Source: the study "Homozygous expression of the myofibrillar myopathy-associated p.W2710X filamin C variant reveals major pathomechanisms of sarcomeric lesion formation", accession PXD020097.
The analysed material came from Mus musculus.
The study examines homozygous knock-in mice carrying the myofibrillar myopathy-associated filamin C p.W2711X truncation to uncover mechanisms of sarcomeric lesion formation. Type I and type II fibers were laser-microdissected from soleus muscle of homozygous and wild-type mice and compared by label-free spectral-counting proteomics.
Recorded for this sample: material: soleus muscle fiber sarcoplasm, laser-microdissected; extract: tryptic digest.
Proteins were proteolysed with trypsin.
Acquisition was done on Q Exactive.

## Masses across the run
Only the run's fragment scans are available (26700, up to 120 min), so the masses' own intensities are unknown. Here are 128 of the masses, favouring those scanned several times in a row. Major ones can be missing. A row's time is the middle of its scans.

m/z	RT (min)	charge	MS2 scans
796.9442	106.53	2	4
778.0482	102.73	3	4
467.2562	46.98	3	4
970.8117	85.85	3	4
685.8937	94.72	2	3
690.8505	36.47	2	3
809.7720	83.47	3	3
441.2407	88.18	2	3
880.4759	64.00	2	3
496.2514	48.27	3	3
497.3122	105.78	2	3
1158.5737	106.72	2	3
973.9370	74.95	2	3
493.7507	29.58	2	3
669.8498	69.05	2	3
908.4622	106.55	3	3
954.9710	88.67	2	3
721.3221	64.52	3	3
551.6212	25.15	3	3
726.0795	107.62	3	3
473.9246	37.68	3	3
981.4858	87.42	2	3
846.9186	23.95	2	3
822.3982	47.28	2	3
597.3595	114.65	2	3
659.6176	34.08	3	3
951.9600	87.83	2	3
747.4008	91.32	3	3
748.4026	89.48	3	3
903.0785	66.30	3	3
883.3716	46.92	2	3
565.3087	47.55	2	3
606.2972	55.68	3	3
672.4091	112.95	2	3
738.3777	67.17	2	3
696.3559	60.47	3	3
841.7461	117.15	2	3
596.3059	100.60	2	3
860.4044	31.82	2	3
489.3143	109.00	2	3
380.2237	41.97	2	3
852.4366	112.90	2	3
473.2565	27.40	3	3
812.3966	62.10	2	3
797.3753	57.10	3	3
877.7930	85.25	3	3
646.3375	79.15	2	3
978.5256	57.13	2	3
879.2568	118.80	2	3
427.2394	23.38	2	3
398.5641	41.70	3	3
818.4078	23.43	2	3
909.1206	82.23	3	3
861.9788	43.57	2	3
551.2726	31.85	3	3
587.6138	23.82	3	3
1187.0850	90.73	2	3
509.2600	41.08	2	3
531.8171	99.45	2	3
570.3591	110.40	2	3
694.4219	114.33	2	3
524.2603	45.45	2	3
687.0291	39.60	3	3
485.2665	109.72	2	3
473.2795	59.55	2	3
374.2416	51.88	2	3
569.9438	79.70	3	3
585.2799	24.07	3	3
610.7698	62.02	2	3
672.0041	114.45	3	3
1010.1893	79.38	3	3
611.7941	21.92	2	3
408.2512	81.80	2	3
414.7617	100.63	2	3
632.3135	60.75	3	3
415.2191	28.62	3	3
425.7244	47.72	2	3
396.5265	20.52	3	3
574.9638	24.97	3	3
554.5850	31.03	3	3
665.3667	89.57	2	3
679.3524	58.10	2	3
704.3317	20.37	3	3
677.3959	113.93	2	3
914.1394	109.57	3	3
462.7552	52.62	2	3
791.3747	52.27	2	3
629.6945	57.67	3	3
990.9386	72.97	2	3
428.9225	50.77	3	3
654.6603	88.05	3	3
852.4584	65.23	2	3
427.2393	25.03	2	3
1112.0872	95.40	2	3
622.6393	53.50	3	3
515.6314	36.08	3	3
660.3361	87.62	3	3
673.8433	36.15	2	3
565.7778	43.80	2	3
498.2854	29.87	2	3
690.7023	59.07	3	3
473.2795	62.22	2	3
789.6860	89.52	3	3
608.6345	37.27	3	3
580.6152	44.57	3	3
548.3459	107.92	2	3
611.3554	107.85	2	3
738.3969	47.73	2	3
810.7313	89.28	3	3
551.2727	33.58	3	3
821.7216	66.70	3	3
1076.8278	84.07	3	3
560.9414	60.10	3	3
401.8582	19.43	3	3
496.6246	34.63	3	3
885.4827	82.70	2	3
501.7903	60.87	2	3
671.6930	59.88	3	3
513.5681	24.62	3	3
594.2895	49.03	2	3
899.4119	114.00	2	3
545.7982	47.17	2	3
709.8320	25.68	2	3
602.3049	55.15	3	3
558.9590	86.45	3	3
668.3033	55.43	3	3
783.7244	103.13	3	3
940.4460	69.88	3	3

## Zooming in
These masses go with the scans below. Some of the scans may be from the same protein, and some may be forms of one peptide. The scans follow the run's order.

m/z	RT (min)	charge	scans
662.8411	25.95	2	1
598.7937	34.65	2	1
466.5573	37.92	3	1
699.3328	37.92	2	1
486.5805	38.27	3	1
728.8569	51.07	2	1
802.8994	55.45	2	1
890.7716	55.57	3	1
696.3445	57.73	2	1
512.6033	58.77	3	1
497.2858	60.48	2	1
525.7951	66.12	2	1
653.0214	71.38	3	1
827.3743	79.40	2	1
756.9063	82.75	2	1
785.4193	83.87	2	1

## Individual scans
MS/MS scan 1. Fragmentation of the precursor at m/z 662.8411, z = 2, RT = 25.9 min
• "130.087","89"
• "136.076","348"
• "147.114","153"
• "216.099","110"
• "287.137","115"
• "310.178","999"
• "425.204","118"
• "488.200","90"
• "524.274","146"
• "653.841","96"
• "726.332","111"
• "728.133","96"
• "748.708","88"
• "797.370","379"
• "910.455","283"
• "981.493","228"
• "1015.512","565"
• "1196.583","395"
Peptide candidates:
1) KSQAIASDVDYK, 0.99
Protein: Nebulin (Neb, A0A571BF58)
Peak identities:
| m/z | ion |
|---|---|
| 130.09 | y1-17 |
| 136.08 | imm(Y) |
| 147.11 | y1 |
| 216.10 | internal-SQ |
| 287.14 | internal-SQA |
| 310.18 | y2 |
| 425.20 | y3 |
| 524.27 | y4 |
| 653.84 | p-18^2+ |
| 726.33 | y6 |
| 797.37 | y7 |
| 910.46 | y8 |
| 981.49 | y9 |
| 1015.51 | b10 |
| 1196.58 | y11 |

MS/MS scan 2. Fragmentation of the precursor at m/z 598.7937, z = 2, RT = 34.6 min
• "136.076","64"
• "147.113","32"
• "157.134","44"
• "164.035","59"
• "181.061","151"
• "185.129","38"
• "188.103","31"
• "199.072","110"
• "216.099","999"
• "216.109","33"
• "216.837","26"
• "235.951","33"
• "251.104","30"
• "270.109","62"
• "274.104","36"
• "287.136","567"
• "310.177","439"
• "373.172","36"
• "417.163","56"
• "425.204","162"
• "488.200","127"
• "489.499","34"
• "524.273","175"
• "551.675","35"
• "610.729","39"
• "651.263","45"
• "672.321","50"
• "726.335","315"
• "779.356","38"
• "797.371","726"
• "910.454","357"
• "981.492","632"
Compared with scan 1, this peptide measures about 128.09 Da lighter. Shared peaks include scan 1's y1, y2, y3, y4, y6, y7, y8 and y9.
Peptide candidates:
1) SQAIASDVDYK, 0.99
Protein: Nebulin (Neb, A0A571BF58)
Peak identities:
| m/z | ion |
|---|---|
| 136.08 | imm(Y) |
| 147.11 | y1 |
| 157.13 | internal-AI-28 |
| 185.13 | internal-AI |
| 188.10 | a2 |
| 199.07 | b2-17 |
| 216.10 | b2 |
| 270.11 | b3-17 |
| 274.10 | internal-ASD |
| 287.14 | b3 |
| 310.18 | y2 |
| 373.17 | internal-ASDV |
| 417.16 | internal-SDVD |
| 425.20 | y3 |
| 524.27 | y4 |
| 726.34 | y6 |
| 779.36 | y7-18 |
| 797.37 | y7 |
| 910.45 | y8 |
| 981.49 | y9 |

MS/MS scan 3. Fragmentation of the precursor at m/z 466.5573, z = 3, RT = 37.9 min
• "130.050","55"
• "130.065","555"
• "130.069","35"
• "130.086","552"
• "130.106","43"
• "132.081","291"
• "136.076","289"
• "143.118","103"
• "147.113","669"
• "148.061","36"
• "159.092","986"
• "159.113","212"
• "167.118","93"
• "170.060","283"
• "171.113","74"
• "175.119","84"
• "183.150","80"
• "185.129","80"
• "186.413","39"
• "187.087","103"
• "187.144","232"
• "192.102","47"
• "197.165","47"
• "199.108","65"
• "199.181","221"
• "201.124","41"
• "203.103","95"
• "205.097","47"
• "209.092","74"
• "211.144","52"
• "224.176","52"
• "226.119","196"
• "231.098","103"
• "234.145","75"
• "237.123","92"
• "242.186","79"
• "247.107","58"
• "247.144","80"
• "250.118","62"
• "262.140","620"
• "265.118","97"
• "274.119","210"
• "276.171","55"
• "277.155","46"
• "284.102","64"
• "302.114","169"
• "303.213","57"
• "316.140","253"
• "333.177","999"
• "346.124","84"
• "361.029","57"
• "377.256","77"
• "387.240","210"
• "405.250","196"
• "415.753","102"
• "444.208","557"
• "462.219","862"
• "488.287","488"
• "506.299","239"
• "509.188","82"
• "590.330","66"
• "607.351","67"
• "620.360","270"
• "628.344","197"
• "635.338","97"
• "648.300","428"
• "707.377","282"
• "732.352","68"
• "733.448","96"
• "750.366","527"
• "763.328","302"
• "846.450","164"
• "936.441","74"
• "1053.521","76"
Peptide candidates:
1) KLYTEDWEADK, 0.99
Protein: Nebulin (Neb, A0A571BF58)
Peak identities:
| m/z | ion |
|---|---|
| 130.09 | y1-17 |
| 136.08 | imm(Y) |
| 147.11 | y1 |
| 159.09 | imm(W) |
| 203.10 | internal-TE-28 |
| 224.18 | b2-18 |
| 231.10 | internal-TE |
| 237.12 | internal-YT-28 |
| 242.19 | b2 |
| 247.11 | internal-YT-18 |
| 262.14 | y2 |
| 265.12 | internal-YT |
| 274.12 | internal-DW-28 |
| 277.16 | internal-LY |
| 302.11 | internal-DW |
| 316.14 | y5-17^2+ |
| 333.18 | y3 |
| 346.12 | internal-TED |
| 377.26 | a3 |
| 387.24 | b3-18 |
| 405.25 | b3 |
| 444.21 | y4-18 |
| 462.22 | y4 |
| 488.29 | b4-18 |
| 506.30 | b4 |
| 509.19 | internal-YTED |
| 635.34 | b5 |
| 648.30 | y5 |
| 732.35 | b6-18 |
| 750.37 | b6 |
| 763.33 | y6 |
| 936.44 | b7 |

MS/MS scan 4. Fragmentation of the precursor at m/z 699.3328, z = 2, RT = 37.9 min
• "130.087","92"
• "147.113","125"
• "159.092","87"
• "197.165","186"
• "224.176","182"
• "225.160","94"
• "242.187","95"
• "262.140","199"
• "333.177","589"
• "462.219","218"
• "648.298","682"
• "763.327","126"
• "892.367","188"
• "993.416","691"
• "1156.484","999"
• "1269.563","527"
Same neutral mass as scan 3, in a different charge state and at about the same time. The peaks in common include scan 3's b2, y1, y2, y3, y4, y5 and y6.
Peptide candidates:
1) KLYTEDWEADK, 0.99
Protein: Nebulin (Neb, A0A571BF58)
Peak identities:
| m/z | ion |
|---|---|
| 130.09 | y1-17 |
| 147.11 | y1 |
| 159.09 | imm(W) |
| 224.18 | b2-18 |
| 225.16 | b2-17 |
| 242.19 | b2 |
| 262.14 | y2 |
| 333.18 | y3 |
| 462.22 | y4 |
| 648.30 | y5 |
| 763.33 | y6 |
| 892.37 | y7 |
| 993.42 | y8 |
| 1156.48 | y9 |
| 1269.56 | y10 |

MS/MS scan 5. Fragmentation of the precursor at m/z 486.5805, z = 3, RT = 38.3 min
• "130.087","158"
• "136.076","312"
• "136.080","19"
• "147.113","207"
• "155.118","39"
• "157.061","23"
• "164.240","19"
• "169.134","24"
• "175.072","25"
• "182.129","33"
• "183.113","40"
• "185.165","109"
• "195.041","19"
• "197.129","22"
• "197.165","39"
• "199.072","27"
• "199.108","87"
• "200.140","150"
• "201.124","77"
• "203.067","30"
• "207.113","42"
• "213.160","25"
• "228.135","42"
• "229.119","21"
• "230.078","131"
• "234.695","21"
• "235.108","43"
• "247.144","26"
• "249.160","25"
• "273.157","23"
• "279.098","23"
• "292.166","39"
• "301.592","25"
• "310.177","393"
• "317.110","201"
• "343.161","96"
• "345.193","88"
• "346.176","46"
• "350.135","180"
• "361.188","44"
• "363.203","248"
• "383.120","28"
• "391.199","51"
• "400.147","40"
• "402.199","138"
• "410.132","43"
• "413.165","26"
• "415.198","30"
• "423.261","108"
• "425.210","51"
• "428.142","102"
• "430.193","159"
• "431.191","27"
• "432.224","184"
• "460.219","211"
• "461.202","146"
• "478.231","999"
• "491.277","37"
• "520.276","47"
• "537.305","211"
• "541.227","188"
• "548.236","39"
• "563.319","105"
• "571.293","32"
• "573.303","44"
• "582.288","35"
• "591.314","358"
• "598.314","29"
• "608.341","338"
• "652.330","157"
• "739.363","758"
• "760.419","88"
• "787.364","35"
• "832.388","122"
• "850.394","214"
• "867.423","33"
Peptide candidates:
1) KAYDLQSDNLYK, 0.99
Protein: Nebulin (Neb, A0A571BF58)
Peak identities:
| m/z | ion |
|---|---|
| 130.09 | y1-17 |
| 136.08 | imm(Y) |
| 147.11 | y1 |
| 175.07 | internal-SD-28 |
| 182.13 | b2-18 |
| 183.11 | b2-17 |
| 200.14 | b2 |
| 201.12 | internal-DL-28 |
| 203.07 | internal-SD |
| 207.11 | internal-AY-28 |
| 228.14 | internal-NL |
| 229.12 | internal-DL |
| 230.08 | internal-DN |
| 235.11 | internal-AY |
| 279.10 | internal-YD |
| 292.17 | y2-18 |
| 310.18 | y2 |
| 317.11 | internal-SDN |
| 343.16 | internal-DNL |
| 345.19 | b3-18 |
| 346.18 | b3-17 |
| 350.14 | internal-AYD |
| 363.20 | b3 |
| 391.20 | internal-NLY |
| 423.26 | y3 |
| 425.21 | y7-18^2+ |
| 430.19 | internal-SDNL |
| 460.22 | b4-18 |
| 461.20 | b4-17 |
| 478.23 | b4 |
| 520.28 | y4-17 |
| 537.31 | y4 |
| 563.32 | a5 |
| 573.30 | b5-18 |
| 591.31 | b5 |
| 652.33 | y5 |
| 739.36 | y6 |
| 850.39 | y7-17 |
| 867.42 | y7 |

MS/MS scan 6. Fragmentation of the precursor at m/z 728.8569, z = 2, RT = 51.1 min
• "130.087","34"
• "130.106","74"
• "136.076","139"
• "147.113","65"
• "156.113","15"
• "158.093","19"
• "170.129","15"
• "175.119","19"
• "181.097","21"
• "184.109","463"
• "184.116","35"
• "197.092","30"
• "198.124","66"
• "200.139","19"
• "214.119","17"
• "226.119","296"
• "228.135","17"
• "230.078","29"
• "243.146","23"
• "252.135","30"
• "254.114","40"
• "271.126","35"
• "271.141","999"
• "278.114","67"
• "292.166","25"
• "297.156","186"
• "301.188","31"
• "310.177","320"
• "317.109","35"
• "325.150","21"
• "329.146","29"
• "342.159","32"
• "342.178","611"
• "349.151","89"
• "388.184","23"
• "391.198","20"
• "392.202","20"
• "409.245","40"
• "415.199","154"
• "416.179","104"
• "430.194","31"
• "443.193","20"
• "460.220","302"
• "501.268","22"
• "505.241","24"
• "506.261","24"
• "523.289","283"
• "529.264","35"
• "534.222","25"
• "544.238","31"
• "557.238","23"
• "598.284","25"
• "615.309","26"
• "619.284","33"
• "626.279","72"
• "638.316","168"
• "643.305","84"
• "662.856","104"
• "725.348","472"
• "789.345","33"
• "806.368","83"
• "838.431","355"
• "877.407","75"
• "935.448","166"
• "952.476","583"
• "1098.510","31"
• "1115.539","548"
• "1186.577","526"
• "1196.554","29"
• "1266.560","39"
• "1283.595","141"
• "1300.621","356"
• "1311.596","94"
Peptide candidates:
1) (cam)-VNAYNLSDNVYK, 0.80
2) anything else, 0.20
Protein: Nebulin (Neb, A0A571BF58), if the peptide is right
Peak identities:
| m/z | ion |
|---|---|
| 130.09 | y1-17 |
| 136.08 | imm(Y) |
| 147.11 | y1 |
| 200.14 | internal-NL-28 |
| 214.12 | internal-NV |
| 228.14 | internal-NL |
| 230.08 | internal-DN |
| 243.15 | a2 |
| 254.11 | b2-17 |
| 271.14 | b2 |
| 278.11 | internal-YN |
| 292.17 | y2-18 |
| 310.18 | y2 |
| 317.11 | internal-SDN |
| 325.15 | b3-17 |
| 329.15 | internal-DNV |
| 342.18 | b3 |
| 349.15 | internal-NAY |
| 391.20 | internal-YNL |
| 409.25 | y3 |
| 416.18 | internal-SDNV |
| 430.19 | internal-NLSD |
| 505.24 | b4 |
| 506.26 | y4-17 |
| 523.29 | y4 |
| 619.28 | b5 |
| 638.32 | y5 |
| 725.35 | y6 |
| 838.43 | y7 |
| 935.45 | y8-17 |
| 952.48 | y8 |
| 1098.51 | y9-17 |
| 1115.54 | y9 |
| 1186.58 | y10 |
| 1283.60 | y11-17 |
| 1300.62 | y11 |

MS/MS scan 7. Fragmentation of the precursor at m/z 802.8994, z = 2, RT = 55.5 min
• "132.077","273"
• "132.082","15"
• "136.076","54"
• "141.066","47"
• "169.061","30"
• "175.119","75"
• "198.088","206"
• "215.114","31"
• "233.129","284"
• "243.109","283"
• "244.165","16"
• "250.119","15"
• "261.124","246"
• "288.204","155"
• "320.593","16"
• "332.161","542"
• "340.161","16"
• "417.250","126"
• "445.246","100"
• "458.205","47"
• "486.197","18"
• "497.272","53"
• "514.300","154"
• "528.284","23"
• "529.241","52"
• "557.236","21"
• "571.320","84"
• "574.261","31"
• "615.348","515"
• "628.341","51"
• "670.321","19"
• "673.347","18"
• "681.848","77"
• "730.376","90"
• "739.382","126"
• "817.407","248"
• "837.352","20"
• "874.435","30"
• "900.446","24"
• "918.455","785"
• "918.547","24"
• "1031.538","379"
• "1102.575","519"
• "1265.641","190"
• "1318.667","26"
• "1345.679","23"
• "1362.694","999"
Peptide candidates:
1) (cam)-GQPYAITSDTPELR, 0.55
2) anything else, 0.45
Protein: Nebulin (Neb, A0A571BF58), if the peptide is right
Peak identities:
| m/z | ion |
|---|---|
| 136.08 | imm(Y) |
| 175.12 | y1 |
| 215.11 | a2 |
| 233.13 | internal-PY-28 |
| 243.11 | b2 |
| 261.12 | internal-PY |
| 288.20 | y2 |
| 332.16 | internal-PYA |
| 340.16 | b3 |
| 417.25 | y3 |
| 445.25 | internal-PYAI |
| 486.20 | b4-17 |
| 497.27 | y4-17 |
| 514.30 | y4 |
| 557.24 | b5-17 |
| 574.26 | b5 |
| 615.35 | y5 |
| 670.32 | b6-17 |
| 681.85 | y12^2+ |
| 730.38 | y6 |
| 817.41 | y7 |
| 900.45 | y8-18 |
| 918.46 | y8 |
| 1031.54 | y9 |
| 1102.58 | y10 |
| 1265.64 | y11 |
| 1345.68 | y12-17 |
| 1362.69 | y12 |

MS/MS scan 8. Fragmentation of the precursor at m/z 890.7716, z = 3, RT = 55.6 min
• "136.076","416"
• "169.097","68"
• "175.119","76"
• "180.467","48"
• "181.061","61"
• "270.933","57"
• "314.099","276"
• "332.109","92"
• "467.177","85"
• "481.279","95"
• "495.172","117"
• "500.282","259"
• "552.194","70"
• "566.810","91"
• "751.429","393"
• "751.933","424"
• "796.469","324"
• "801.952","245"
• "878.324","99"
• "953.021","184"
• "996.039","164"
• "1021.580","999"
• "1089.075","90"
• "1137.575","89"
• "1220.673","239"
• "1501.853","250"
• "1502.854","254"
Peptide candidates:
1) (fo)-TSDYGQSETATPALAQPQPAKPVER, 0.35
2) anything else, 0.65
Protein: Nebulin (Neb, A0A571BF58), if the peptide is right
Peak identities:
| m/z | ion |
|---|---|
| 136.08 | imm(Y) |
| 169.10 | internal-PA |
| 175.12 | y1 |
| 314.10 | b3-18 |
| 332.11 | b3 |
| 467.18 | a4 |
| 481.28 | internal-PALAQ |
| 495.17 | b4 |
| 500.28 | y4 |
| 552.19 | b5 |
| 566.81 | y10-17^2+ |
| 751.43 | y14^2+ |
| 751.93 | y14^2+ isotope |
| 796.47 | y7 |
| 801.95 | y15^2+ |
| 878.32 | b8-18 |
| 996.04 | y19^2+ |
| 1021.58 | y9 |
| 1220.67 | y11 |
| 1501.85 | y14 |
| 1502.85 | y14 isotope |

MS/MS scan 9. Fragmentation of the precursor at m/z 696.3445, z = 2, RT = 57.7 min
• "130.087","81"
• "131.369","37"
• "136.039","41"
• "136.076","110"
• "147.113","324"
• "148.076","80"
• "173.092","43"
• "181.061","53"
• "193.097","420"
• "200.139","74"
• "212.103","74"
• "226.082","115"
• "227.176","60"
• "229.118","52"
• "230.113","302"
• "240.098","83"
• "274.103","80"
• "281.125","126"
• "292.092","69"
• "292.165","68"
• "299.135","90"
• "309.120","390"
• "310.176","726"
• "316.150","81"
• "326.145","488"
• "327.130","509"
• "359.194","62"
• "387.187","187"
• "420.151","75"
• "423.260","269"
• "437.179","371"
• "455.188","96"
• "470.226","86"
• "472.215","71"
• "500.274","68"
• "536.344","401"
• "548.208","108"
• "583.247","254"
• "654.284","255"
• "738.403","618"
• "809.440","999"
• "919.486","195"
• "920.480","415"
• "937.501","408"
Peptide candidates:
1) (pyro)-QNTQQASDILYK, 0.99
Protein: Nebulin (Neb, A0A571BF58)
Peak identities:
| m/z | ion |
|---|---|
| 130.09 | y1-17 |
| 136.08 | imm(Y) |
| 147.11 | y1 |
| 212.10 | internal-TQ-18 |
| 226.08 | b2 |
| 227.18 | internal-IL |
| 229.12 | internal-DI |
| 230.11 | internal-TQ |
| 274.10 | internal-ASD |
| 292.17 | y2-18 |
| 299.14 | a3 |
| 309.12 | b3-18 |
| 310.18 | y2 |
| 316.15 | internal-SDI |
| 327.13 | b3 |
| 387.19 | internal-ASDI |
| 423.26 | y3 |
| 437.18 | b4-18 |
| 455.19 | b4 |
| 472.22 | internal-NTQQ |
| 536.34 | y4 |
| 583.25 | b5 |
| 654.28 | b6 |
| 738.40 | y6 |
| 809.44 | y7 |
| 919.49 | y8-18 |
| 920.48 | y8-17 |
| 937.50 | y8 |

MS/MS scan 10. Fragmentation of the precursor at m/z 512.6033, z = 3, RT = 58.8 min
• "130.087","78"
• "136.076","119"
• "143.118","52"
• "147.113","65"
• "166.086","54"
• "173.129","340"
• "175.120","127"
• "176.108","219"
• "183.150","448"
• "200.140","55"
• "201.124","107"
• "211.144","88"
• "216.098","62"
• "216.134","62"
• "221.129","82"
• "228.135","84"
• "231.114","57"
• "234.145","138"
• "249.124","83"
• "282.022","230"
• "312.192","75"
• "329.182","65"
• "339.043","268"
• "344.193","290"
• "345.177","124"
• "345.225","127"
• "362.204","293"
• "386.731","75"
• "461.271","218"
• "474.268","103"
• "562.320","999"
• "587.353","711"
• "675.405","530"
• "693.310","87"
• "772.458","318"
Peptide candidates:
1) FTSIEDAPITVQSK, 0.99
Protein: Nebulin (Neb, A0A571BF58)
Peak identities:
| m/z | ion |
|---|---|
| 130.09 | y1-17 |
| 147.11 | y1 |
| 173.13 | internal-SI-28 |
| 183.15 | internal-PI-28 |
| 200.14 | internal-VQ-28 |
| 201.12 | internal-SI |
| 211.14 | internal-PI |
| 216.10 | internal-QS |
| 216.13 | y2-18 |
| 221.13 | a2 |
| 228.14 | internal-VQ |
| 231.11 | b2-18 |
| 234.15 | y2 |
| 249.12 | b2 |
| 312.19 | internal-PIT |
| 329.18 | internal-TVQ |
| 344.19 | y3-18 |
| 345.18 | y3-17 |
| 362.20 | y3 |
| 386.73 | y7^2+ |
| 461.27 | y4 |
| 562.32 | y5 |
| 675.41 | y6 |
| 693.31 | b6 |
| 772.46 | y7 |

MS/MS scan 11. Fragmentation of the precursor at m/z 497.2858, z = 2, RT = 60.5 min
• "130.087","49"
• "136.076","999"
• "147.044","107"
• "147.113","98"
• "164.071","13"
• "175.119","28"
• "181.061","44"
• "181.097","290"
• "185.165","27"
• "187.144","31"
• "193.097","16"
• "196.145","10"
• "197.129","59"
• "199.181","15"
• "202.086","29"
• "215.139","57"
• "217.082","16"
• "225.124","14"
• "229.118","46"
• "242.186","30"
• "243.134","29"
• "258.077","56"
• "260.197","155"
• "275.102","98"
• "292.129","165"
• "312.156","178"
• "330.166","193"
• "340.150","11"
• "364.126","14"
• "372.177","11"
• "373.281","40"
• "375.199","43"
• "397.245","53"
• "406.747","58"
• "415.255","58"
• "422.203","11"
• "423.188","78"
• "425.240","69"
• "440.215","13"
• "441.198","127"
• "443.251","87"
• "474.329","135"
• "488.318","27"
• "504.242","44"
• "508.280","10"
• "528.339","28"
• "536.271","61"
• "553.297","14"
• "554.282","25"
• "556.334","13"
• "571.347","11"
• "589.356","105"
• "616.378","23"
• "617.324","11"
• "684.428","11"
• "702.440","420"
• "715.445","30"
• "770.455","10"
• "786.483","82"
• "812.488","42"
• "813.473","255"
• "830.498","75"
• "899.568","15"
Peptide candidates:
1) YQLDTLLK, 0.99
Protein: Nebulin (Neb, A0A571BF58)
Peak identities:
| m/z | ion |
|---|---|
| 130.09 | y1-17 |
| 136.08 | imm(Y) |
| 147.11 | y1 |
| 187.14 | internal-TL-28 |
| 197.13 | internal-TL-18 |
| 215.14 | internal-TL |
| 217.08 | internal-DT |
| 229.12 | internal-LD |
| 242.19 | y2-18 |
| 260.20 | y2 |
| 275.10 | b2-17 |
| 292.13 | b2 |
| 312.16 | internal-LDT-18 |
| 330.17 | internal-LDT |
| 373.28 | y3 |
| 406.75 | y7-18^2+ |
| 443.25 | internal-LDTL |
| 474.33 | y4 |
| 571.35 | y5-18 |
| 589.36 | y5 |
| 684.43 | y6-18 |
| 702.44 | y6 |
| 812.49 | y7-18 |
| 813.47 | y7-17 |
| 830.50 | y7 |
Probable co-eluting peptide: IEELEEEIEAER [z=3] - y1 175.12, b2 243.13, b3 372.18, y3 375.20, y4 504.24, y5 617.32

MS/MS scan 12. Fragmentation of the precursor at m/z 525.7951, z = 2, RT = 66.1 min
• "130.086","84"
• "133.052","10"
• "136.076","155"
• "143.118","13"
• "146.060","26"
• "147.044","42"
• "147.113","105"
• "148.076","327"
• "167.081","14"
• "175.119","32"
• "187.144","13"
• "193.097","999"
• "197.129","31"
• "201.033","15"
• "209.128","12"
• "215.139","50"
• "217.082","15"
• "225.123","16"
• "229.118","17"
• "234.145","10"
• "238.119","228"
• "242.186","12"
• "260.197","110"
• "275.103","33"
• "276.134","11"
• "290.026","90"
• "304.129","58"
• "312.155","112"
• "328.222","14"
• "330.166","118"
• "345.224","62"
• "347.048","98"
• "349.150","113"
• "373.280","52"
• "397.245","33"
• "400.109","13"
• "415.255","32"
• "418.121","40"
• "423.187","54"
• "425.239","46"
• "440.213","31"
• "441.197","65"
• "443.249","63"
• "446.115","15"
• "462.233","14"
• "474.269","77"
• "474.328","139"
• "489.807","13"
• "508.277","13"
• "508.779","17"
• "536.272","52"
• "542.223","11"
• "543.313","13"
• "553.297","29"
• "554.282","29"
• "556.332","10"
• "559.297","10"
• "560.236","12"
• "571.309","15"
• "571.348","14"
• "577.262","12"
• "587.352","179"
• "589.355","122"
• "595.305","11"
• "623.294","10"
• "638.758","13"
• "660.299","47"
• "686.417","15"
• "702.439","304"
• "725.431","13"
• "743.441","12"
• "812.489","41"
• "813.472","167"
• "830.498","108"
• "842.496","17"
Relative to scan 11, this peptide measures about 57.02 Da heavier. Recurring here: scan 11's y1, y2, y3, y4, y5, y6 and y7. Moved by the same mass: scan 11's b2 to 349.15.
Peptide candidates:
1) (cam)-YQLDTLLK, 0.90
Protein: Nebulin (Neb, A0A571BF58)
Peak identities:
| m/z | ion |
|---|---|
| 130.09 | y1-17 |
| 136.08 | imm(Y) |
| 147.11 | y1 |
| 187.14 | internal-TL-28 |
| 193.10 | a1 |
| 197.13 | internal-TL-18 |
| 215.14 | internal-TL |
| 217.08 | internal-DT |
| 229.12 | internal-LD |
| 242.19 | y2-18 |
| 260.20 | y2 |
| 312.16 | internal-LDT-18 |
| 328.22 | internal-TLL |
| 330.17 | internal-LDT |
| 349.15 | b2 |
| 373.28 | y3 |
| 443.25 | internal-LDTL |
| 462.23 | b3 |
| 474.33 | y4 |
| 560.24 | b4-17 |
| 571.35 | y5-18 |
| 577.26 | b4 |
| 589.36 | y5 |
| 660.30 | b5-18 |
| 702.44 | y6 |
| 812.49 | y7-18 |
| 813.47 | y7-17 |
| 830.50 | y7 |

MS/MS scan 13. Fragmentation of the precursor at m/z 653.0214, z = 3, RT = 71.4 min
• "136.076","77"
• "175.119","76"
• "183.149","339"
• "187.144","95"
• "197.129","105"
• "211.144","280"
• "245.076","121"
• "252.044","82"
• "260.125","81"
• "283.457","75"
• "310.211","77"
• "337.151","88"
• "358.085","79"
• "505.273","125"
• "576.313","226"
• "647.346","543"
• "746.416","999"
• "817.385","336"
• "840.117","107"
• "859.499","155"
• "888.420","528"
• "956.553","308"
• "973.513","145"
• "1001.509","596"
Peptide candidates:
1) GYDLRPDAIPIVAAK(fo)SSR, 0.85
2) anything else, 0.15
Protein: Nebulin (Neb, A0A571BF58)
Peak identities:
| m/z | ion |
|---|---|
| 136.08 | imm(Y) |
| 175.12 | y1 |
| 183.15 | internal-IP-28 |
| 211.14 | internal-IP |
| 310.21 | internal-PIV |
| 505.27 | y4 |
| 576.31 | y5 |
| 647.35 | y6 |
| 746.42 | y7 |
| 817.39 | b7 |
| 859.50 | y8 |
| 888.42 | b8 |
| 956.55 | y9 |
| 973.51 | a9 |
| 1001.51 | b9 |

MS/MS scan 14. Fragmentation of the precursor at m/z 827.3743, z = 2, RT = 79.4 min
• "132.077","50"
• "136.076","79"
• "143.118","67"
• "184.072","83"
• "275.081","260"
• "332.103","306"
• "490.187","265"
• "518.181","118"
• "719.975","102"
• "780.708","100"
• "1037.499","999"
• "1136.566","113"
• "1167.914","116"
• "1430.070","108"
Peptide candidates:
1) (cam)-GC(cam)GWVPFGSLEMEK, 0.40
2) anything else, 0.60
Protein: Nebulin (Neb, A0A571BF58), if the peptide is right
Peak identities:
| m/z | ion |
|---|---|
| 275.08 | b2 |
| 332.10 | b3 |
| 490.19 | a4 |
| 518.18 | b4 |
| 1037.50 | y9 |
| 1136.57 | y10 |

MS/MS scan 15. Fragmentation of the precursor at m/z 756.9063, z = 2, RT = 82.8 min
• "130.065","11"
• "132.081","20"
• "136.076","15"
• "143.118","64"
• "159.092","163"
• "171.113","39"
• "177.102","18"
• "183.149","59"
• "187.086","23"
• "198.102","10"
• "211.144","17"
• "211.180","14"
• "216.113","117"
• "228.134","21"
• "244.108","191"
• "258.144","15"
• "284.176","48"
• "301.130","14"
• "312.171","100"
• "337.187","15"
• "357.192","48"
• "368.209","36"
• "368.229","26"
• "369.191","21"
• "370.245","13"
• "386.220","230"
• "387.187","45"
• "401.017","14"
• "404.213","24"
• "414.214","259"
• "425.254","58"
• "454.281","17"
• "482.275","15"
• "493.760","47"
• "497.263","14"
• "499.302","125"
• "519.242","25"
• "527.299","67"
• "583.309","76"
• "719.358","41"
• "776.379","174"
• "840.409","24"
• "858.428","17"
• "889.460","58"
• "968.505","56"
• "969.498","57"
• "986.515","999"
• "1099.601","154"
Peptide candidates:
1) GIGWIPIGSLDQEK, 0.99
Protein: Nebulin (Neb, A0A571BF58)
Peak identities:
| m/z | ion |
|---|---|
| 143.12 | a2 |
| 159.09 | imm(W) |
| 171.11 | b2 |
| 183.15 | internal-IP-28 |
| 211.14 | internal-IP |
| 216.11 | internal-GW-28 |
| 228.13 | b3 |
| 244.11 | internal-GW |
| 258.14 | y2-18 |
| 357.19 | internal-IGW |
| 386.22 | a4 |
| 387.19 | y3-17 |
| 404.21 | y3 |
| 414.21 | b4 |
| 493.76 | y9^2+ |
| 499.30 | a5 |
| 519.24 | y4 |
| 527.30 | b5 |
| 583.31 | internal-PIGSLD |
| 719.36 | y6 |
| 776.38 | y7 |
| 889.46 | y8 |
| 968.51 | y9-18 |
| 969.50 | y9-17 |
| 986.52 | y9 |
| 1099.60 | y10 |

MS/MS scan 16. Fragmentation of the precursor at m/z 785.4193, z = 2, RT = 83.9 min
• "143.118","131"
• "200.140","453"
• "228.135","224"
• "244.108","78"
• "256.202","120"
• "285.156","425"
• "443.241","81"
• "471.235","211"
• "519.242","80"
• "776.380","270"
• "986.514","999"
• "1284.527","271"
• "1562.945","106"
Peptide candidates:
1) (cam)-GIGWIPIGSLDQEK, 0.40
2) anything else, 0.60
Protein: Nebulin (Neb, A0A571BF58), if the peptide is right
Peak identities:
| m/z | ion |
|---|---|
| 200.14 | a2 |
| 228.14 | b2 |
| 244.11 | internal-GW |
| 285.16 | b3 |
| 443.24 | a4 |
| 471.24 | b4 |
| 519.24 | y4 |
| 776.38 | y7 |
| 986.51 | y9 |

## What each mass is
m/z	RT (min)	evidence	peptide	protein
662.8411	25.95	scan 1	KSQAIASDVDYK	Neb
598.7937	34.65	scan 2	SQAIASDVDYK	Neb
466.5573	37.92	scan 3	KLYTEDWEADK	Neb
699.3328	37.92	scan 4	KLYTEDWEADK	Neb
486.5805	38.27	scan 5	KAYDLQSDNLYK	Neb
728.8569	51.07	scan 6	(cam)-VNAYNLSDNVYK (uncertain)	Neb, if the peptide is right
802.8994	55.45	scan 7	(cam)-GQPYAITSDTPELR (uncertain)	Neb, if the peptide is right
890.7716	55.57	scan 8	(fo)-TSDYGQSETATPALAQPQPAKPVER (only a guess)	Neb, if the peptide is right
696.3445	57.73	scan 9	(pyro)-QNTQQASDILYK	Neb
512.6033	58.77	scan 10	FTSIEDAPITVQSK	Neb
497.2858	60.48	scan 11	YQLDTLLK	Neb
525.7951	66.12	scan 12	(cam)-YQLDTLLK	Neb
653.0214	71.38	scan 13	GYDLRPDAIPIVAAK(fo)SSR	Neb
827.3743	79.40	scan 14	(cam)-GC(cam)GWVPFGSLEMEK (only a guess)	Neb, if the peptide is right
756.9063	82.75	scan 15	GIGWIPIGSLDQEK	Neb
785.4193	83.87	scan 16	(cam)-GIGWIPIGSLDQEK (only a guess)	Neb, if the peptide is right

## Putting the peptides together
- Scans 1, 2, 3, 4, 5, 9, 10, 11, 12, 13 and 15: 9 peptides of Nebulin (Neb, A0A571BF58). These scans cover residues 200-210, 650-657, 902-913, 988-1001, 1197-1210, 1246-1257, 1546-1563 and 3612-3623 of its 7523 residues. Scans 6, 7, 8, 14 and 16 may belong here too.